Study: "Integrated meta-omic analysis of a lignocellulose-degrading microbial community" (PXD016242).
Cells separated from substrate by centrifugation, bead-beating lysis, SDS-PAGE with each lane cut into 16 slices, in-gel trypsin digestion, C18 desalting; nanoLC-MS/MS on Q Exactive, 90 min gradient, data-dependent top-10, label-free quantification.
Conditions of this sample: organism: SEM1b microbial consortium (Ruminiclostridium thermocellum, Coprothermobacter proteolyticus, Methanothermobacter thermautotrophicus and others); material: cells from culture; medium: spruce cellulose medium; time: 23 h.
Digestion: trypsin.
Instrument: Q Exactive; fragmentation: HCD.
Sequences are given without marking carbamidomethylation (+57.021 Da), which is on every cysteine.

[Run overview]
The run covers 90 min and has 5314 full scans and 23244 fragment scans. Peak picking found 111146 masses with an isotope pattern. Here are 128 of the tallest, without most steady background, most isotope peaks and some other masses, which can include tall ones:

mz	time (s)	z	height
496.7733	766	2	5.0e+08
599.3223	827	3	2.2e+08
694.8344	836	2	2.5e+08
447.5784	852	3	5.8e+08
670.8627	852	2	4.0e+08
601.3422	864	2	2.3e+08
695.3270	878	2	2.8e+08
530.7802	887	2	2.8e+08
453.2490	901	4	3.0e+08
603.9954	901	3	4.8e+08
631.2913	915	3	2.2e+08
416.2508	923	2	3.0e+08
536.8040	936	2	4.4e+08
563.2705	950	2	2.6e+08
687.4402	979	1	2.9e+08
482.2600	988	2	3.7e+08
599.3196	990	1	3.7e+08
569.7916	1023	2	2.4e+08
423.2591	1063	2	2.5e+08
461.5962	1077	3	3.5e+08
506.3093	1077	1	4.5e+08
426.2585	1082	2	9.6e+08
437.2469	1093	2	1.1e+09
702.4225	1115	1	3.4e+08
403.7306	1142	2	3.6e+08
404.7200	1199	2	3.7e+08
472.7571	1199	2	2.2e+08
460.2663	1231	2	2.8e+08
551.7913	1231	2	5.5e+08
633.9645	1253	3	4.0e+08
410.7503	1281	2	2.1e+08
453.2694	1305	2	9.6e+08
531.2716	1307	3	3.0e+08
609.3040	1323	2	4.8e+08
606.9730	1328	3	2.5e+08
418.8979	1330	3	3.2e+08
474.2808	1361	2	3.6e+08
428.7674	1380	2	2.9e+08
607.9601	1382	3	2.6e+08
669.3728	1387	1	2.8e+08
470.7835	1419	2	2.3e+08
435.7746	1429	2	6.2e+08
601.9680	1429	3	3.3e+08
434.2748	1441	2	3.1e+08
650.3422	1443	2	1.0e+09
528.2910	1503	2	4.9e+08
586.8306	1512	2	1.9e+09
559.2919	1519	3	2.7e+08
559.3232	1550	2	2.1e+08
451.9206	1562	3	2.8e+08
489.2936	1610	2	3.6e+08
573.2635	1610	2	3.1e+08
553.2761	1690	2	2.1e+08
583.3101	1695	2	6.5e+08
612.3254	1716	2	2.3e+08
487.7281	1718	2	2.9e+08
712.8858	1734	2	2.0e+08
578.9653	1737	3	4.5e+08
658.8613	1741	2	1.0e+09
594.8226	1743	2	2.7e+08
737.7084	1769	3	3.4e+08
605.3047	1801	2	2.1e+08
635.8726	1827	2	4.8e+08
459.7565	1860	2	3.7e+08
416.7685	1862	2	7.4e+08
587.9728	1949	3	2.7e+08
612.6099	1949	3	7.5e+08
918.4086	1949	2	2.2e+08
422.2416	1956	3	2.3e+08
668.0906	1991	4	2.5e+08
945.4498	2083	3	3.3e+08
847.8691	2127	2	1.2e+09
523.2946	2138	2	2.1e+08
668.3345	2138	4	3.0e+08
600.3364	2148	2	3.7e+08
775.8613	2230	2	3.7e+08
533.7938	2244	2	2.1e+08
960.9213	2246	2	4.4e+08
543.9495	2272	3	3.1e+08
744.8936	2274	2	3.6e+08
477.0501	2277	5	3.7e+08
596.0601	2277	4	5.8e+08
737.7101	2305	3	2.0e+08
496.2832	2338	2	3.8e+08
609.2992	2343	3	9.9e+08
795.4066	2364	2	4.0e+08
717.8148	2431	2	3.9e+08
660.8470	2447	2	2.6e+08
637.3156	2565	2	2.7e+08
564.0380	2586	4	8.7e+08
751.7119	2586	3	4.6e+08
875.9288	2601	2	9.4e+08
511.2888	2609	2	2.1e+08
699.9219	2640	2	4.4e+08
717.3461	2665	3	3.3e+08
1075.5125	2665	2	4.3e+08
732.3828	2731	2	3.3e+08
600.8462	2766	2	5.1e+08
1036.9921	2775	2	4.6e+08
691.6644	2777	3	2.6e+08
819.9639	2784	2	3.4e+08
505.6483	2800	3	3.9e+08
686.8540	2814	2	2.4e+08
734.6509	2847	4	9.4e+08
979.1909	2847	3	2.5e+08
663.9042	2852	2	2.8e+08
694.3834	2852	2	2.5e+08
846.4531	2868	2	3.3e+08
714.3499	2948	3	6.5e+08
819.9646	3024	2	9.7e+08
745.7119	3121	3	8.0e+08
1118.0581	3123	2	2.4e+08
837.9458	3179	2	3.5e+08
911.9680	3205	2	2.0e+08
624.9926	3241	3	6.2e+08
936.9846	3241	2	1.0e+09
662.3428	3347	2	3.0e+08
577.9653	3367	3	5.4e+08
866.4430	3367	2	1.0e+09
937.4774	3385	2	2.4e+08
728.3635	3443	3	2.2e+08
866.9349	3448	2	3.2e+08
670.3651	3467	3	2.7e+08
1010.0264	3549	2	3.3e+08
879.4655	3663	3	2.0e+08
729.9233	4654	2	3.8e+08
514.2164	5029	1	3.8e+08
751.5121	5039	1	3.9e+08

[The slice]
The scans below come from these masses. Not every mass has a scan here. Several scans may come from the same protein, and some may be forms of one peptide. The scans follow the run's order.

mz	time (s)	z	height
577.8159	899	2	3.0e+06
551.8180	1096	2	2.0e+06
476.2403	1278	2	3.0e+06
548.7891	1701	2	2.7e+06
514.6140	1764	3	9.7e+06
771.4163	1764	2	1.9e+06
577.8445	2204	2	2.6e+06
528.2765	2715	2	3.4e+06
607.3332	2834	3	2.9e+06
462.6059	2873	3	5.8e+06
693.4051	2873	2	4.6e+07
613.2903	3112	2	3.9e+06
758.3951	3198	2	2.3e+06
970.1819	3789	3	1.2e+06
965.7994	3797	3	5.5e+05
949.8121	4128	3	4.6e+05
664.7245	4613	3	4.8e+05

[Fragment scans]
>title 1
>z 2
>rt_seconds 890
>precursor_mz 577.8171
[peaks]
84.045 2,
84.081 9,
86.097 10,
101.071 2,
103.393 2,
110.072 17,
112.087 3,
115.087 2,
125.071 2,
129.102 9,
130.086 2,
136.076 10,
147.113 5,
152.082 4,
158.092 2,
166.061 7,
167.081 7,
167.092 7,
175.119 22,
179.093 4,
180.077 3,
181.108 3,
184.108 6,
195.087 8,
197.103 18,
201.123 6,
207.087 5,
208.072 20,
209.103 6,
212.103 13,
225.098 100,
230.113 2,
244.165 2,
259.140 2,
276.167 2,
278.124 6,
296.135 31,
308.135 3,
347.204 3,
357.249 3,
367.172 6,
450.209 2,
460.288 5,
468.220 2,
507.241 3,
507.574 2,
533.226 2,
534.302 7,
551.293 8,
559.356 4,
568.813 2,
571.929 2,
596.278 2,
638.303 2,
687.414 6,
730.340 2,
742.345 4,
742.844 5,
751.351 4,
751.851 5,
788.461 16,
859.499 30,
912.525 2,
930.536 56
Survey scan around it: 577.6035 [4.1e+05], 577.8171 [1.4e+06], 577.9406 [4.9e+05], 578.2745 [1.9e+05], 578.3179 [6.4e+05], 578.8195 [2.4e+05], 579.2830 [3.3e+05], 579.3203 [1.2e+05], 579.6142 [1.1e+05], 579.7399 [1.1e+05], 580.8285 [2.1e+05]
Putative peptide: SHAATQVLATR
Estimated probability: 99%
Lower-ranked matches: none
Marked peaks:
- imm. Q-NH3, 84.045
- imm. L/I, 86.097
- imm. Q, 101.071
- imm. H, 110.072
- imm. R-NH3, 112.087
- y1-NH3, 158.092
- y1, 175.119
- int. HA-CO, 181.108
- a2, 197.103
- b2-H2O, 207.087
- int. HA, 209.103
- int. TQ-H2O, 212.103
- b2, 225.098
- int. TQ, 230.113
- y2-NH3, 259.140
- y2, 276.167
- b3-H2O, 278.124
- b3, 296.135
- y3, 347.204
- b4, 367.172
- b5-H2O, 450.209
- y4, 460.288
- b5, 468.220
- y10++, 534.302
- y5, 559.356
- prec-H2O++, 568.813
- b6, 596.278
- y6, 687.414
- y7, 788.461
- y8, 859.499
- y9-H2O, 912.525
- y9, 930.536

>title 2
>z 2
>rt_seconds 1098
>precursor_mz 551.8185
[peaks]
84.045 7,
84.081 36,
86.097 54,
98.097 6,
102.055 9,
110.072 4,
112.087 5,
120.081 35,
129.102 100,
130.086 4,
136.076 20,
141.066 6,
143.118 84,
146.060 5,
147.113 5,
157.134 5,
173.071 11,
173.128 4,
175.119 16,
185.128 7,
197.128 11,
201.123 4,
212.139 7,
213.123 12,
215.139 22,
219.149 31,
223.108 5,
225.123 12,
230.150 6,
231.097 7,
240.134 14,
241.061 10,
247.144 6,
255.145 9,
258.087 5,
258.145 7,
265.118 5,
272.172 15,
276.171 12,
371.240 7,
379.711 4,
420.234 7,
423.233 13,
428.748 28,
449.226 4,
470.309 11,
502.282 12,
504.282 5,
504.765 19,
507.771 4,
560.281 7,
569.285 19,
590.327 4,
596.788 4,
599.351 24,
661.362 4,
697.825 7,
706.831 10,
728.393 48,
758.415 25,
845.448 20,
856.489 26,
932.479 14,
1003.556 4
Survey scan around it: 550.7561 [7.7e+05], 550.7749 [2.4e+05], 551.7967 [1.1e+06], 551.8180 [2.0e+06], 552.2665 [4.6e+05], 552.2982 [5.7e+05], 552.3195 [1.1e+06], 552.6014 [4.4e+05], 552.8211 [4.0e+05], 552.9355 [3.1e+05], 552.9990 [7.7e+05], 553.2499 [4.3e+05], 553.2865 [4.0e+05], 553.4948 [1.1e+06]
Putative peptide: VFKEEVVPR
Estimated probability: 99%
Lower-ranked matches: none
Marked peaks:
- imm. E-H2O, 84.045
- imm. K-NH3, 84.081
- imm. E, 102.055
- imm. R-NH3, 112.087
- imm. F, 120.081
- y1, 175.119
- a2, 219.149
- b2, 247.144
- y2-NH3, 255.145
- y2, 272.172
- y3, 371.240
- y7-NH3++, 420.234
- y7++, 428.748
- y4, 470.309
- y8++, 502.282
- b4, 504.282
- y5, 599.351
- y6, 728.393
- y7, 856.489
- y8, 1003.556

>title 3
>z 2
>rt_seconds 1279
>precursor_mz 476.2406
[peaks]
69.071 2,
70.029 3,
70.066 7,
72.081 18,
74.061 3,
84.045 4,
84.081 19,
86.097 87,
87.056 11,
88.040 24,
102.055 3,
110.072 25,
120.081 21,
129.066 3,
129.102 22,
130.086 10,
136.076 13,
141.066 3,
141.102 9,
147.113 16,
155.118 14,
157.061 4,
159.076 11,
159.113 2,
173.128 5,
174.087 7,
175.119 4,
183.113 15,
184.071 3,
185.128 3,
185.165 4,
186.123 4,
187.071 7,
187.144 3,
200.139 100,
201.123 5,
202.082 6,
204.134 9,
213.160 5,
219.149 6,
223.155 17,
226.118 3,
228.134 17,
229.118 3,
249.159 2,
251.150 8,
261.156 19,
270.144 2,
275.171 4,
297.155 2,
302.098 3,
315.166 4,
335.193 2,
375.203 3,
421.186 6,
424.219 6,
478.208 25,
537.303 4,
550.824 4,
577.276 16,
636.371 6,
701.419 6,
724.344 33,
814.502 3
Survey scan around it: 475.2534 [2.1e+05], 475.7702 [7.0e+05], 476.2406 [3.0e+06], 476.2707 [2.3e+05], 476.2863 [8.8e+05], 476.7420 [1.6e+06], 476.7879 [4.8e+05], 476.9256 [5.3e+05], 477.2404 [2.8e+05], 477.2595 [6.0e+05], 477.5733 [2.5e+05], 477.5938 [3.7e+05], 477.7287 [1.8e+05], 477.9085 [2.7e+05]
Putative peptide: NIFVGCGGK
Estimated probability: 99%
Lower-ranked matches: none
Marked peaks:
- imm. V, 72.081
- imm. K-NH3, 84.081
- imm. L/I, 86.097
- a1, 87.056
- imm. F, 120.081
- y1-H2O, 129.102
- y1-NH3, 130.086
- y1, 147.113
- y2-H2O, 186.123
- a2, 200.139
- y2, 204.134
- b2, 228.134
- y3, 261.156
- b3, 375.203
- y4, 421.186
- y5, 478.208
- y6, 577.276
- y7, 724.344

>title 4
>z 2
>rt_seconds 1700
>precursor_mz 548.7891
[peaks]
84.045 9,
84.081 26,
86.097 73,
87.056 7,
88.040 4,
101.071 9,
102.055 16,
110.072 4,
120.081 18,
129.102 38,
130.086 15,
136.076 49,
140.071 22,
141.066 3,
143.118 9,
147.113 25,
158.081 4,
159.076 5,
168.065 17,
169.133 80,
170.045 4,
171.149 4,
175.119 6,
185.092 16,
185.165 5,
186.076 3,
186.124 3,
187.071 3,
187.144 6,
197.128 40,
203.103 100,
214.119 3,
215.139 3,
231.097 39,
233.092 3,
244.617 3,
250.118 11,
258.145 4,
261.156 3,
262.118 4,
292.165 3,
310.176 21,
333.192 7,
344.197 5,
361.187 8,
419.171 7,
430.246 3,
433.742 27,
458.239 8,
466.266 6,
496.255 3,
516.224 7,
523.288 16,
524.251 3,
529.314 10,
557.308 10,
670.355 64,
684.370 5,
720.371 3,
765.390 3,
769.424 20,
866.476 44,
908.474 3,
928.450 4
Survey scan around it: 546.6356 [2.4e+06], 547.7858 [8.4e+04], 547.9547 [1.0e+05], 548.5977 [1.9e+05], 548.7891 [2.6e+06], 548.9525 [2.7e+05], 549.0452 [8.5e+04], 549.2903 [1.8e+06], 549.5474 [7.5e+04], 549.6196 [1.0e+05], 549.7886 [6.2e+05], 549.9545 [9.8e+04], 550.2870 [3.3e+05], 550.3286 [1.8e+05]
Putative peptide: TEPVFGGVYK
Estimated probability: 99%
Lower-ranked matches: none
Marked peaks:
- imm. E-H2O, 84.045
- imm. K-NH3, 84.081
- imm. E, 102.055
- imm. F, 120.081
- y1-H2O, 129.102
- y1-NH3, 130.086
- imm. Y, 136.076
- y1, 147.113
- int. PV-CO, 169.133
- int. PV, 197.128
- a2, 203.103
- int. GGV, 214.119
- b2, 231.097
- int. FGG, 262.118
- y2-H2O, 292.165
- y2, 310.176
- int. PVF, 344.197
- int. VFGG, 361.187
- y8++, 433.742
- int. PVFGG, 458.239
- y4, 466.266
- y5, 523.288
- int. PVFGGV, 557.308
- y6, 670.355
- y7, 769.424
- y8, 866.476

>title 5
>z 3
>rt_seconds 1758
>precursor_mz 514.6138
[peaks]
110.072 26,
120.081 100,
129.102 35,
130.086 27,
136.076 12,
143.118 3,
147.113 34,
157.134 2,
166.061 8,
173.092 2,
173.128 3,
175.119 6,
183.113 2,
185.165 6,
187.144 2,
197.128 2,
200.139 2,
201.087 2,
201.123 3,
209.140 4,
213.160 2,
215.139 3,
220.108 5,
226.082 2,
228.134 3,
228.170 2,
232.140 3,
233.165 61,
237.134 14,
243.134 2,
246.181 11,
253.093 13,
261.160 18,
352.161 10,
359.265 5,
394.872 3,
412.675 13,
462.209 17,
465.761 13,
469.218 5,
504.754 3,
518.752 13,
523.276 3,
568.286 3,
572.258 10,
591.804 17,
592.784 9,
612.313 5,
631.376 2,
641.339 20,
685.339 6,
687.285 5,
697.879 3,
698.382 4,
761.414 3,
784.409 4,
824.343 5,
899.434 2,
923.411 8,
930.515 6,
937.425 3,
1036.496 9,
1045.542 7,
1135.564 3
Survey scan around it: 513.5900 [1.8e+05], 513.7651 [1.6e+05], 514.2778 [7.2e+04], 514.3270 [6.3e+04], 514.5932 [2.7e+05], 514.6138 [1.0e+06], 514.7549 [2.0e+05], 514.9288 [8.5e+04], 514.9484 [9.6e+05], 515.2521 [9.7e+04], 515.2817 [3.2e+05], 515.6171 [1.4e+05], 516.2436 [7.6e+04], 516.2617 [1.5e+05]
Putative peptide: FIVHDWRNDIVK
Estimated probability: 99%
Lower-ranked matches: none
Marked peaks:
- imm. H, 110.072
- imm. F, 120.081
- y1-H2O, 129.102
- y1-NH3, 130.086
- y1, 147.113
- int. IV-CO, 185.165
- int. VH-CO, 209.140
- int. IV, 213.160
- y2-H2O, 228.170
- a2, 233.165
- int. VH, 237.134
- y2, 246.181
- int. HD, 253.093
- b2, 261.160
- int. VHD, 352.161
- y3, 359.265
- y9+++, 394.872
- y7++, 465.761
- y8++, 523.276
- int. DWRN, 572.258
- y9++, 591.804
- b5, 612.313
- y10++, 641.339
- y11++, 697.879
- y11++ iso1, 698.382
- y7, 930.515
- y8, 1045.542

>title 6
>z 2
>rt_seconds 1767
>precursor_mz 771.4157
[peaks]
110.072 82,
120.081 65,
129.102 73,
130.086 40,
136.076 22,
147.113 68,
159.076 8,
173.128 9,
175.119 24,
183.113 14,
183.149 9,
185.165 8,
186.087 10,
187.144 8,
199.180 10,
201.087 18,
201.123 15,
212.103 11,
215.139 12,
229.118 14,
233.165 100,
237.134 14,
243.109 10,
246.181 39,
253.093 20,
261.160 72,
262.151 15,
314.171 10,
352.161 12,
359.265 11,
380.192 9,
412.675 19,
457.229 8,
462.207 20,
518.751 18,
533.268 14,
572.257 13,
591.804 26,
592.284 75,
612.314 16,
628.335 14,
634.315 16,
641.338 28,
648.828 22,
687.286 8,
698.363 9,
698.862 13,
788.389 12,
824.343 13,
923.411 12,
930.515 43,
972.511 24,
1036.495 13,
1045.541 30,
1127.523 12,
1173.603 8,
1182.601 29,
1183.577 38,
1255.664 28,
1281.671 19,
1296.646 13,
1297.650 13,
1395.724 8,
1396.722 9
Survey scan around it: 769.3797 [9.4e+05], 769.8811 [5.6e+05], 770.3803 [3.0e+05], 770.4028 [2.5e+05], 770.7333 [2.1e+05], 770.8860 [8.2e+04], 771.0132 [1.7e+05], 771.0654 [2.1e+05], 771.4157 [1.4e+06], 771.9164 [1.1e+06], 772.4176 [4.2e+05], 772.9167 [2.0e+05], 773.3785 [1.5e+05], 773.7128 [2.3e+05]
Same neutral mass as scan 5, in a different charge state and at about the same time. Shared peaks include that scan's b5, y1, y2, y3, y7, y8, y9++ and y10++.
Putative peptide: FIVHDWRNDIVK
Estimated probability: 99%
Lower-ranked matches: none
Marked peaks:
- imm. H, 110.072
- imm. F, 120.081
- y1-H2O, 129.102
- y1-NH3, 130.086
- y1, 147.113
- int. DI-CO, 201.123
- int. DI, 229.118
- a2, 233.165
- int. VH, 237.134
- y2, 246.181
- int. HD, 253.093
- b2, 261.160
- int. VHD, 352.161
- y3, 359.265
- int. WRN, 457.229
- int. DWRN, 572.257
- y9++, 591.804
- b9++, 592.284
- b5, 612.314
- y10++, 641.338
- b10++, 648.828
- b11++, 698.363
- b11++ iso1, 698.862
- y7, 930.515
- y8, 1045.541
- y9, 1182.601
- y10, 1281.671
- b10, 1296.646
- b10 iso1, 1297.650
- b11, 1395.724
- b11 iso1, 1396.722

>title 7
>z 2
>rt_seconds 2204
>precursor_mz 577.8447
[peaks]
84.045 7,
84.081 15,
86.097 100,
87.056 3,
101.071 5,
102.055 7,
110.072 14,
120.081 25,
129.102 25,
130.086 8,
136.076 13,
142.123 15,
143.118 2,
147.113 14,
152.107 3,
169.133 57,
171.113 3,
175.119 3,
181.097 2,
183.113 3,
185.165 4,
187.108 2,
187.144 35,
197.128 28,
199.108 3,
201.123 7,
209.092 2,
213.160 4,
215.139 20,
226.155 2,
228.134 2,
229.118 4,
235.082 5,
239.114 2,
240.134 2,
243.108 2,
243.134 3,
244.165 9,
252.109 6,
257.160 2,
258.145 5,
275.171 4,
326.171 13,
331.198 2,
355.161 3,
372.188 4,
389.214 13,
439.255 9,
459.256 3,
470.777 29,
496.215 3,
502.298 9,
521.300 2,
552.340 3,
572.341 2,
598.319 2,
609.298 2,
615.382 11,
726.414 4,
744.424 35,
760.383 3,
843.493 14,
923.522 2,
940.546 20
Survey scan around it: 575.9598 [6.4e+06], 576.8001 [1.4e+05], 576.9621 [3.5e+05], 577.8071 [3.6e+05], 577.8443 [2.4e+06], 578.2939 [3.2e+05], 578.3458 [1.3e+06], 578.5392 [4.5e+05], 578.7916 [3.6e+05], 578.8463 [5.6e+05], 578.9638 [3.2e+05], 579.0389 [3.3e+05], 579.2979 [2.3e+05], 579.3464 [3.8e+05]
Putative peptide: ITPVELLNQK
Estimated probability: 99%
Lower-ranked matches: none
Marked peaks:
- imm. E-H2O, 84.045
- imm. K-NH3, 84.081
- imm. L/I, 86.097
- imm. N, 87.056
- imm. Q, 101.071
- imm. E, 102.055
- y1-H2O, 129.102
- y1-NH3, 130.086
- y1, 147.113
- int. TP-CO, 171.113
- int. TP-H2O, 181.097
- a2, 187.144
- b2-H2O, 197.128
- int. TP, 199.108
- int. VE-CO, 201.123
- b2, 215.139
- int. LN, 228.134
- int. VE, 229.118
- int. NQ, 243.108
- int. EL, 243.134
- y2-H2O, 257.160
- y2-NH3, 258.145
- y2, 275.171
- int. PVE, 326.171
- y3-NH3, 372.188
- y3, 389.214
- int. PVEL, 439.255
- y8++, 470.777
- y4, 502.298
- y9++, 521.300
- int. PVELL, 552.340
- y5, 615.382
- y6-H2O, 726.414
- y6, 744.424
- y7, 843.493
- y8-NH3, 923.522
- y8, 940.546

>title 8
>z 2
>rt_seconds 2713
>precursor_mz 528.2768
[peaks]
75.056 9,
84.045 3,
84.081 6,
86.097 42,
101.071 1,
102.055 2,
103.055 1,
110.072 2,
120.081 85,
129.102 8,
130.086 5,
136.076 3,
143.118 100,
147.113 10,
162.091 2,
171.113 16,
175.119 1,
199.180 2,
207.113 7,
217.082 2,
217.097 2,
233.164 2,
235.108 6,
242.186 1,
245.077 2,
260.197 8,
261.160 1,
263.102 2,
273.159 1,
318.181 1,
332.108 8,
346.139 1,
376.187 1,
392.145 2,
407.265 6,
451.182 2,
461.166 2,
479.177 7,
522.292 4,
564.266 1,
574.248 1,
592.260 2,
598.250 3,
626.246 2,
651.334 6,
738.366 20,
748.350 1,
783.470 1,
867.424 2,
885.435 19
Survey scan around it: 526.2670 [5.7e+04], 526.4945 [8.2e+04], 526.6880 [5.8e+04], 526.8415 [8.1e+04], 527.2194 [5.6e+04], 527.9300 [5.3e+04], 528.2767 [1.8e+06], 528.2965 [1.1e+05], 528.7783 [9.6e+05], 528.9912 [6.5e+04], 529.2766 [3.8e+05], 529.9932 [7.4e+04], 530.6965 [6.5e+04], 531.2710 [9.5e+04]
Putative peptide: GIFSEDFLK
Estimated probability: 99%
Lower-ranked matches: none
Marked peaks:
- imm. E-H2O, 84.045
- imm. K-NH3, 84.081
- imm. L/I, 86.097
- imm. E, 102.055
- imm. F, 120.081
- y1-H2O, 129.102
- y1-NH3, 130.086
- a2, 143.118
- y1, 147.113
- b2, 171.113
- int. FS-CO, 207.113
- int. SE, 217.082
- int. FS-H2O, 217.097
- int. IF-CO, 233.164
- int. FS, 235.108
- y2-H2O, 242.186
- int. ED, 245.077
- y2, 260.197
- int. IF, 261.160
- int. DF, 263.102
- b3, 318.181
- int. SED, 332.108
- int. DFL, 376.187
- int. EDF, 392.145
- y3, 407.265
- int. FSED, 479.177
- y4, 522.292
- y5, 651.334
- y6, 738.366
- y7-H2O, 867.424
- y7, 885.435

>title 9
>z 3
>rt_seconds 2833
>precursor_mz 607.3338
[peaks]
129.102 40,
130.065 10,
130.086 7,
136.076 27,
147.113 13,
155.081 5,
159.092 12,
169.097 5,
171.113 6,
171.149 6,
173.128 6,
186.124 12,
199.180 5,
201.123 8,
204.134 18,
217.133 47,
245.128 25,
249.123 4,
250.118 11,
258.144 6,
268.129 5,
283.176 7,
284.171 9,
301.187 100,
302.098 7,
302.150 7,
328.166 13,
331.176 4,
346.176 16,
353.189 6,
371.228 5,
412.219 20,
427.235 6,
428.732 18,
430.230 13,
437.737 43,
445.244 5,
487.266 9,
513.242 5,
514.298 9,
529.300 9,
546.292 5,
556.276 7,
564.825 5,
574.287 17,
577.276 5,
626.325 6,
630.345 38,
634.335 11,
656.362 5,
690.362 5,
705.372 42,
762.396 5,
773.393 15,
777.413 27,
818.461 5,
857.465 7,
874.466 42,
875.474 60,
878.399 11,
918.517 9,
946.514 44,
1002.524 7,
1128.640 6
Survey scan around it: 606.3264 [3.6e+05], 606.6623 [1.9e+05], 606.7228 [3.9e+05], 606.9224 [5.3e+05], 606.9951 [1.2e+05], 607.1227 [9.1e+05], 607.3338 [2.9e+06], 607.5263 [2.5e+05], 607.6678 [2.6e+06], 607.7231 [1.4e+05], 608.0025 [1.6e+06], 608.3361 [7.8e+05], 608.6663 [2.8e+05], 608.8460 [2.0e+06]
Putative peptide: KGPGFFALGAPFTVEPGK
Estimated probability: 99%
Lower-ranked matches: none
Marked peaks:
- y1-H2O, 129.102
- y1-NH3, 130.086
- y1, 147.113
- int. GP, 155.081
- b2-NH3, 169.097
- int. LG, 171.113
- int. TV-CO, 173.128
- b2, 186.124
- int. TV, 201.123
- y2, 204.134
- int. PF-CO, 217.133
- int. PF, 245.128
- int. FT, 249.123
- b3, 283.176
- y3, 301.187
- int. PGF, 302.150
- int. PFT-H2O, 328.166
- int. PFT, 346.176
- b7++, 353.189
- y4-H2O, 412.219
- y8-H2O++, 428.732
- y4, 430.230
- y8++, 437.737
- int. PFTV, 445.244
- b5, 487.266
- y5, 529.300
- int. PFTVE, 574.287
- y6, 630.345
- b6, 634.335
- b7, 705.372
- y7, 777.413
- b8, 818.461
- b9-H2O, 857.465
- y8, 874.466
- b9, 875.474
- a10, 918.517
- b10, 946.514
- y10, 1002.524

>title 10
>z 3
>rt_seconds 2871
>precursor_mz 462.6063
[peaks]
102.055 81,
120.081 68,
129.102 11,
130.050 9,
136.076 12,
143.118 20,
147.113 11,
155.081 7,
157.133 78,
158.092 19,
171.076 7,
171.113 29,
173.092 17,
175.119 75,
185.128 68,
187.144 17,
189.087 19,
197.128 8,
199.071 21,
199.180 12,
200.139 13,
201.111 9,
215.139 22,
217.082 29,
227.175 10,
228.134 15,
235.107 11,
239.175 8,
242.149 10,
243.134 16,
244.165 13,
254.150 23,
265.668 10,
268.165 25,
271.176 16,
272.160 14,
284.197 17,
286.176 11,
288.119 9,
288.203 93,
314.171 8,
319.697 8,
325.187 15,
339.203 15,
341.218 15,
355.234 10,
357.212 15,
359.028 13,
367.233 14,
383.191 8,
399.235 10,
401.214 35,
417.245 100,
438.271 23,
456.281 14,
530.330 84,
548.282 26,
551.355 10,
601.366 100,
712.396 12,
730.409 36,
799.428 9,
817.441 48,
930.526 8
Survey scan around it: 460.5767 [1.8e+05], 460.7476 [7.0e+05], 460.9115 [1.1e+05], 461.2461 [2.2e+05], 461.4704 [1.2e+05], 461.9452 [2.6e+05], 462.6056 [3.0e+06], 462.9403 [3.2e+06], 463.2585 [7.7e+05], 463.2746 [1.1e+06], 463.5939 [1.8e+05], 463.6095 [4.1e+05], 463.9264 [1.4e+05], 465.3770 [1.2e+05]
Putative peptide: LAVATLSEALELR
Estimated probability: 99%
Lower-ranked matches: none
Marked peaks:
- imm. E, 102.055
- int. AV-CO, 143.118
- int. AT-H2O, 155.081
- a2, 157.133
- y1-NH3, 158.092
- int. AV, 171.113
- int. AT, 173.092
- y1, 175.119
- b2, 185.128
- int. TL-CO, 187.144
- int. SE-CO, 189.087
- int. TL-H2O, 197.128
- int. SE-H2O, 199.071
- int. TL, 215.139
- int. SE, 217.082
- int. AVA, 242.149
- int. LE, 243.134
- int. VAT-H2O, 254.150
- y4++, 265.668
- int. ATL-H2O, 268.165
- y2-NH3, 271.176
- int. VAT, 272.160
- b3, 284.197
- int. ATL, 286.176
- int. SEA, 288.119
- y2, 288.203
- int. EAL, 314.171
- b4, 355.234
- y3-H2O, 399.235
- y3, 417.245
- b5-H2O, 438.271
- b5, 456.281
- y4, 530.330
- b6-H2O, 551.355
- y5, 601.366
- y6-H2O, 712.396
- y6, 730.409
- y7-H2O, 799.428
- y7, 817.441
- y8, 930.526

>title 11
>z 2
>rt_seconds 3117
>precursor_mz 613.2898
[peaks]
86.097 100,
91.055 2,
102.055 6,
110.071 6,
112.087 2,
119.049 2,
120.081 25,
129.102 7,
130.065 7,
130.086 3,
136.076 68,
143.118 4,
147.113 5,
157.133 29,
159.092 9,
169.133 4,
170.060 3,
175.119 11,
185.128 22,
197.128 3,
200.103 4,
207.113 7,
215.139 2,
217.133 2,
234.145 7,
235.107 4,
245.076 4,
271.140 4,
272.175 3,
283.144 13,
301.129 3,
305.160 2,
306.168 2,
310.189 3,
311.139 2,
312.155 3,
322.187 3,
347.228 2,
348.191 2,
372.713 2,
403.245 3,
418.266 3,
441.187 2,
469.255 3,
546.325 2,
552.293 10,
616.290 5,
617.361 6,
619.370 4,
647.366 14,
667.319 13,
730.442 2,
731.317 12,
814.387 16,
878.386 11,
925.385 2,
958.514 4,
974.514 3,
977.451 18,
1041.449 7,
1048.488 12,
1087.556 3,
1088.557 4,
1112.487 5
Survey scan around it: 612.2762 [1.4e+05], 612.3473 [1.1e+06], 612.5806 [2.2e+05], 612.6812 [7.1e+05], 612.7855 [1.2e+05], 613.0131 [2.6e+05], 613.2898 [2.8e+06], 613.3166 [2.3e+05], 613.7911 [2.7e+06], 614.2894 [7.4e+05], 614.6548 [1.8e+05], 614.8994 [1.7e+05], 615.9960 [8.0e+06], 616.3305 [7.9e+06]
Putative peptide: IAYFDM[Oxidation]FFR
Estimated probability: 99%
Lower-ranked matches: none
Marked peaks:
- imm. L/I, 86.097
- imm. R-NH3, 112.087
- imm. F, 120.081
- imm. Y, 136.076
- a2, 157.133
- y1, 175.119
- b2, 185.128
- int. AY-CO, 207.113
- int. AY, 235.107
- int. YF-CO, 283.144
- y2-NH3, 305.160
- int. YF, 311.139
- y2, 322.187
- b3, 348.191
- y3, 469.255
- y4-CH4SO, 552.293
- y4, 616.290
- y5-CH4SO, 667.319
- y5, 731.317
- y6-CH4SO, 814.387
- y6, 878.386
- y7-CH4SO, 977.451
- y7, 1041.449
- y8-CH4SO, 1048.488
- y8, 1112.487

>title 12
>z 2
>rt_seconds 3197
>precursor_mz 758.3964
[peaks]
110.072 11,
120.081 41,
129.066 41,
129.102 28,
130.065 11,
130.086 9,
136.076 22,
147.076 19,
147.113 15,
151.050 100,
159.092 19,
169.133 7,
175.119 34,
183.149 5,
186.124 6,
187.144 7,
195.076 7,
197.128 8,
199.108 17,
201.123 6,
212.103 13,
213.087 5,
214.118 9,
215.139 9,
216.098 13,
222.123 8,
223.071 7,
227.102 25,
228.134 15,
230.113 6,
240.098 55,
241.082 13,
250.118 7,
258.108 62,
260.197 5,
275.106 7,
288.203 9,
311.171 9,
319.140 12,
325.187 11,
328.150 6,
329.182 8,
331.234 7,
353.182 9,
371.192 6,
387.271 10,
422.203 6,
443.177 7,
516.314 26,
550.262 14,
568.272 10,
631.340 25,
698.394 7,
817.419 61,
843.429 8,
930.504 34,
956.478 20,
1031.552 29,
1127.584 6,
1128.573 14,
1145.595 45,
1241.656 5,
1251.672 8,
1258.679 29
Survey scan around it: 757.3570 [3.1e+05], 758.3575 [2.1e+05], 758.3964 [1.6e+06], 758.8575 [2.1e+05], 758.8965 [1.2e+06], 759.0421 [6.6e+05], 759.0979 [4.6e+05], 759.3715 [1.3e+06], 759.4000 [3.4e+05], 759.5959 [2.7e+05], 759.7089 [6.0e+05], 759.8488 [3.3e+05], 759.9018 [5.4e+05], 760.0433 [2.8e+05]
Putative peptide: EQINTLWDEVLR
Estimated probability: 99%
Lower-ranked matches: none
Marked peaks:
- imm. W, 159.092
- y1, 175.119
- int. TL-CO, 187.144
- int. TL-H2O, 197.128
- int. TL, 215.139
- int. NT, 216.098
- int. IN, 228.134
- a2, 230.113
- b2-H2O, 240.098
- b2-NH3, 241.082
- b2, 258.108
- y2, 288.203
- int. INT-H2O, 311.171
- int. INT, 329.182
- b3-H2O, 353.182
- b3, 371.192
- y3, 387.271
- y4, 516.314
- b5-H2O, 568.272
- y5, 631.340
- y6, 817.419
- y7, 930.504
- y8, 1031.552
- y9-H2O, 1127.584
- y9-NH3, 1128.573
- y9, 1145.595
- y10-NH3, 1241.656
- y10, 1258.679

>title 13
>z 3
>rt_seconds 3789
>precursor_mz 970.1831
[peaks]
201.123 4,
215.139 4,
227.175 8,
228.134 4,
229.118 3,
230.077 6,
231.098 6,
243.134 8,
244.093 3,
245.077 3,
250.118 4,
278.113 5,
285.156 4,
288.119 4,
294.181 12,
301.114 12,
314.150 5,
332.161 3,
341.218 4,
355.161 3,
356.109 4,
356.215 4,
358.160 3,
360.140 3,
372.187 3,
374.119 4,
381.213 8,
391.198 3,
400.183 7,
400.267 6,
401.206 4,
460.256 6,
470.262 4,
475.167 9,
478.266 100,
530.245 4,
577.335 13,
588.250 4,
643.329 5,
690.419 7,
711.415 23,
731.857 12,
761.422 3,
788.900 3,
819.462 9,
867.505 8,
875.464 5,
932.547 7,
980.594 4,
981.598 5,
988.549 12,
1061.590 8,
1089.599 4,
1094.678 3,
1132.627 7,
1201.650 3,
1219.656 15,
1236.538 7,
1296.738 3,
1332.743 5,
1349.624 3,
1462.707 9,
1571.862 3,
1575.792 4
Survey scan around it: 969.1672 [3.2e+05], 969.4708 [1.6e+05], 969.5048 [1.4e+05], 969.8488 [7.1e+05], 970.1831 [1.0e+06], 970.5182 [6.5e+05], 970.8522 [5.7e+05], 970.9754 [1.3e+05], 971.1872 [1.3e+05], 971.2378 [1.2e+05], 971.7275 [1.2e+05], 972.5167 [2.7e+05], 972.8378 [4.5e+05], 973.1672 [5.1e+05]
Putative peptide: unknown

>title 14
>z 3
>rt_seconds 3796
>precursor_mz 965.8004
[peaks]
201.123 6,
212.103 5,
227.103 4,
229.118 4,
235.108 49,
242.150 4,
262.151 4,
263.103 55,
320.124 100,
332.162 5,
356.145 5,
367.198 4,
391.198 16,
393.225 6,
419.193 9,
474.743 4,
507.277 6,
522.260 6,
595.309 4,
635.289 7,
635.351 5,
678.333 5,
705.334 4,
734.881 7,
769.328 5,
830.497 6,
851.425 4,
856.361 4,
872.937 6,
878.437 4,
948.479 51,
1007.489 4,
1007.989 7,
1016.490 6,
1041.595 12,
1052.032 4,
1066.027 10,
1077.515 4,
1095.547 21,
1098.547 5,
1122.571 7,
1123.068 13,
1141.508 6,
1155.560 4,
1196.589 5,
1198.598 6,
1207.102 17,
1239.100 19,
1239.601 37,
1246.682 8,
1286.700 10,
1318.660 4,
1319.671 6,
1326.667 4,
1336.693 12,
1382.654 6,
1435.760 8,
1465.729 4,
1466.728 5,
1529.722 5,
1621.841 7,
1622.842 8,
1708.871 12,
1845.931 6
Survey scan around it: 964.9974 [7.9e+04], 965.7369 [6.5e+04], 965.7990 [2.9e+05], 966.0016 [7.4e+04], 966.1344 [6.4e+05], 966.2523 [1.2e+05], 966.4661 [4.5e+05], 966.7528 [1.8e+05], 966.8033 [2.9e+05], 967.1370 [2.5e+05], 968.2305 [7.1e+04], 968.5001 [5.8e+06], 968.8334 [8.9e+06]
Putative peptide: DFGVPASGTM[Oxidation]AHSWVQLFPSELEAFR
Estimated probability: 99%
Lower-ranked matches: none
Marked peaks:
- a2, 235.108
- int. QL, 242.150
- b2, 263.103
- b3, 320.124
- int. FPS, 332.162
- a4, 391.198
- y3, 393.225
- b4, 419.193
- y8++, 474.743
- y5, 635.351
- y7, 851.425
- y24+++, 878.437
- y8, 948.479
- y9, 1095.547
- y22-CH4SO++, 1207.102
- y22++, 1239.100
- y22++ iso1, 1239.601
- y11-NH3, 1319.671
- y11, 1336.693
- y12, 1435.760
- y13, 1621.841
- y13 iso1, 1622.842
- y14, 1708.871
- y15, 1845.931

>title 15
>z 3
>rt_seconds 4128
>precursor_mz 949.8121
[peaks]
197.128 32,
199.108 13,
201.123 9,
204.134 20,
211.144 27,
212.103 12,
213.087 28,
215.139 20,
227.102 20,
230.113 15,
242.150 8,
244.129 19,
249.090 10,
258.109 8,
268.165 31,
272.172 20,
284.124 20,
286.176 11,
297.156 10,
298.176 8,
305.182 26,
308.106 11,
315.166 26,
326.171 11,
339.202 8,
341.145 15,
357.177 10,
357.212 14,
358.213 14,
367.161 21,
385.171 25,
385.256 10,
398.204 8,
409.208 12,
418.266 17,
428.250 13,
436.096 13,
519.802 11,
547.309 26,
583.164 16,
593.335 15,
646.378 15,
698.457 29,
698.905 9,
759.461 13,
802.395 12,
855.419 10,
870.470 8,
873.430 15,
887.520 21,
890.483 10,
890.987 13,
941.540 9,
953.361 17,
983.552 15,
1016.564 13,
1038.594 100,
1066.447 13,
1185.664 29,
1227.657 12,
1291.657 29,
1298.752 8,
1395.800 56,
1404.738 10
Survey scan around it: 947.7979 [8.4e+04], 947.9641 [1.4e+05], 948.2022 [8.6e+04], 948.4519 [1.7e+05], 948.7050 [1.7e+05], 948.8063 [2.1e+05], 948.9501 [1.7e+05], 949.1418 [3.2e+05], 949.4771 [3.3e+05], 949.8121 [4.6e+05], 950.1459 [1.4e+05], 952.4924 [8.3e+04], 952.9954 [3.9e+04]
Putative peptide: FCCDIWAIPEGTPIFPNEPIITVR at M+2
Estimated probability: 90%
Lower-ranked matches: none
Marked peaks:
- int. PEG, 284.124
- b2, 308.106
- int. PNE, 341.145
- y3-NH3, 358.213
- int. PEGT, 385.171
- int. CCD, 436.096
- y9++, 519.802
- b4, 583.164
- y10++, 593.335
- y6, 698.457
- y16++, 890.483
- y16++ iso1, 890.987
- y8, 941.540
- b7, 953.361
- y9, 1038.594
- b8, 1066.447
- y10, 1185.664
- y11, 1298.752
- y12, 1395.800

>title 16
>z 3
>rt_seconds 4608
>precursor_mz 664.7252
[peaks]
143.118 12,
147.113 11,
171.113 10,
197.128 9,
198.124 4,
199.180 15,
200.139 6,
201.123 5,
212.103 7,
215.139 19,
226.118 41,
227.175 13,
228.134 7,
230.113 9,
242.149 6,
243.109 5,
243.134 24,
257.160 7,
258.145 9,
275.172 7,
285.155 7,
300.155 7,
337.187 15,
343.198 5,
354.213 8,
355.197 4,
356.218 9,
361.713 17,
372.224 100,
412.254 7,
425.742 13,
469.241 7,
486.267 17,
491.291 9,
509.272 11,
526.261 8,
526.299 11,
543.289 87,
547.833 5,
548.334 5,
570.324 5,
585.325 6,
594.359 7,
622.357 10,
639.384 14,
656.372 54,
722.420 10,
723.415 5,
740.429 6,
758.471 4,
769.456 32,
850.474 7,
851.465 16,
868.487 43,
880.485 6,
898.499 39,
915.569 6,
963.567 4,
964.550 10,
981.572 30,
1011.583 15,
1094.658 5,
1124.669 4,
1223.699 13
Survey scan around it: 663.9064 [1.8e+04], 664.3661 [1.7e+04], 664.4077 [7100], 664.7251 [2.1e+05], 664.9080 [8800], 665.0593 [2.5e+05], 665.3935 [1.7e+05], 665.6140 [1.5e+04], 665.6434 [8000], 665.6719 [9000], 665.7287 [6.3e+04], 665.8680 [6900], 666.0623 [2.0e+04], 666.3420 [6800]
Putative peptide: no reliable match

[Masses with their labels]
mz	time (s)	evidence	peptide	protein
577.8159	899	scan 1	SHAATQVLATR	Glycosyltransferase 36 (A3DJQ6)
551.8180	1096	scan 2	VFKEEVVPR	Nicotinate phosphoribosyltransferase (A3DEN0)
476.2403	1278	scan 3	NIFVGCGGK	LarA-like N-terminal domain-containing protein (U4QJC7)
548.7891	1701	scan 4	TEPVFGGVYK	Nicotinate phosphoribosyltransferase (A3DEN0)
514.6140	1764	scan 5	FIVHDWRNDIVK	LarA-like N-terminal domain-containing protein (U4QJC7)
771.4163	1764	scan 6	FIVHDWRNDIVK	LarA-like N-terminal domain-containing protein (U4QJC7)
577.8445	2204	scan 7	ITPVELLNQK	Glycosyltransferase 36 (A3DJQ6)
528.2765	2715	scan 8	GIFSEDFLK	Nicotinate phosphoribosyltransferase (A3DEN0)
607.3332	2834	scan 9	KGPGFFALGAPFTVEPGK	Glycosyltransferase 36 (A3DJQ6)
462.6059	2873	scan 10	LAVATLSEALELR	Alanine racemase (A0A1H2V3N4)
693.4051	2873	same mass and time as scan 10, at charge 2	LAVATLSEALELR	Alanine racemase (A0A1H2V3N4)
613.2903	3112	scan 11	IAYFDM[Oxidation]FFR	Nicotinate phosphoribosyltransferase (A3DEN0)
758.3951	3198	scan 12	EQINTLWDEVLR	Nicotinate phosphoribosyltransferase (A3DEN0)
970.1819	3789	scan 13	not assigned	-
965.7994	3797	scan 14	DFGVPASGTM[Oxidation]AHSWVQLFPSELEAFR	Nicotinate phosphoribosyltransferase (A3DEN0)
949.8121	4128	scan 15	FCCDIWAIPEGTPIFPNEPIITVR at M+2	Nicotinate phosphoribosyltransferase (A3DEN0)
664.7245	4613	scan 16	not assigned	-

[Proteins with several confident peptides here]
- Scans 1, 7 and 9: 3 peptides of Glycosyltransferase 36 (Cthe_2989, A3DJQ6, Acetivibrio thermocellus). These scans cover residues 12-21, 175-185 and 381-398 of its 984 residues.
- Scans 2, 4, 8, 11, 12, 14 and 15: 7 peptides of Nicotinate phosphoribosyltransferase (Cthe_1177, A3DEN0, Acetivibrio thermocellus). These scans cover residues 36-44, 82-90, 97-120, 196-221, 251-259, 329-338 and 446-457 of its 486 residues.
- Scans 3, 5 and 6: 2 peptides of LarA-like N-terminal domain-containing protein (TEPIRE1_1890, U4QJC7, Tepidanaerobacter acetatoxydans). These scans cover residues 101-112 and 169-177 of its 429 residues.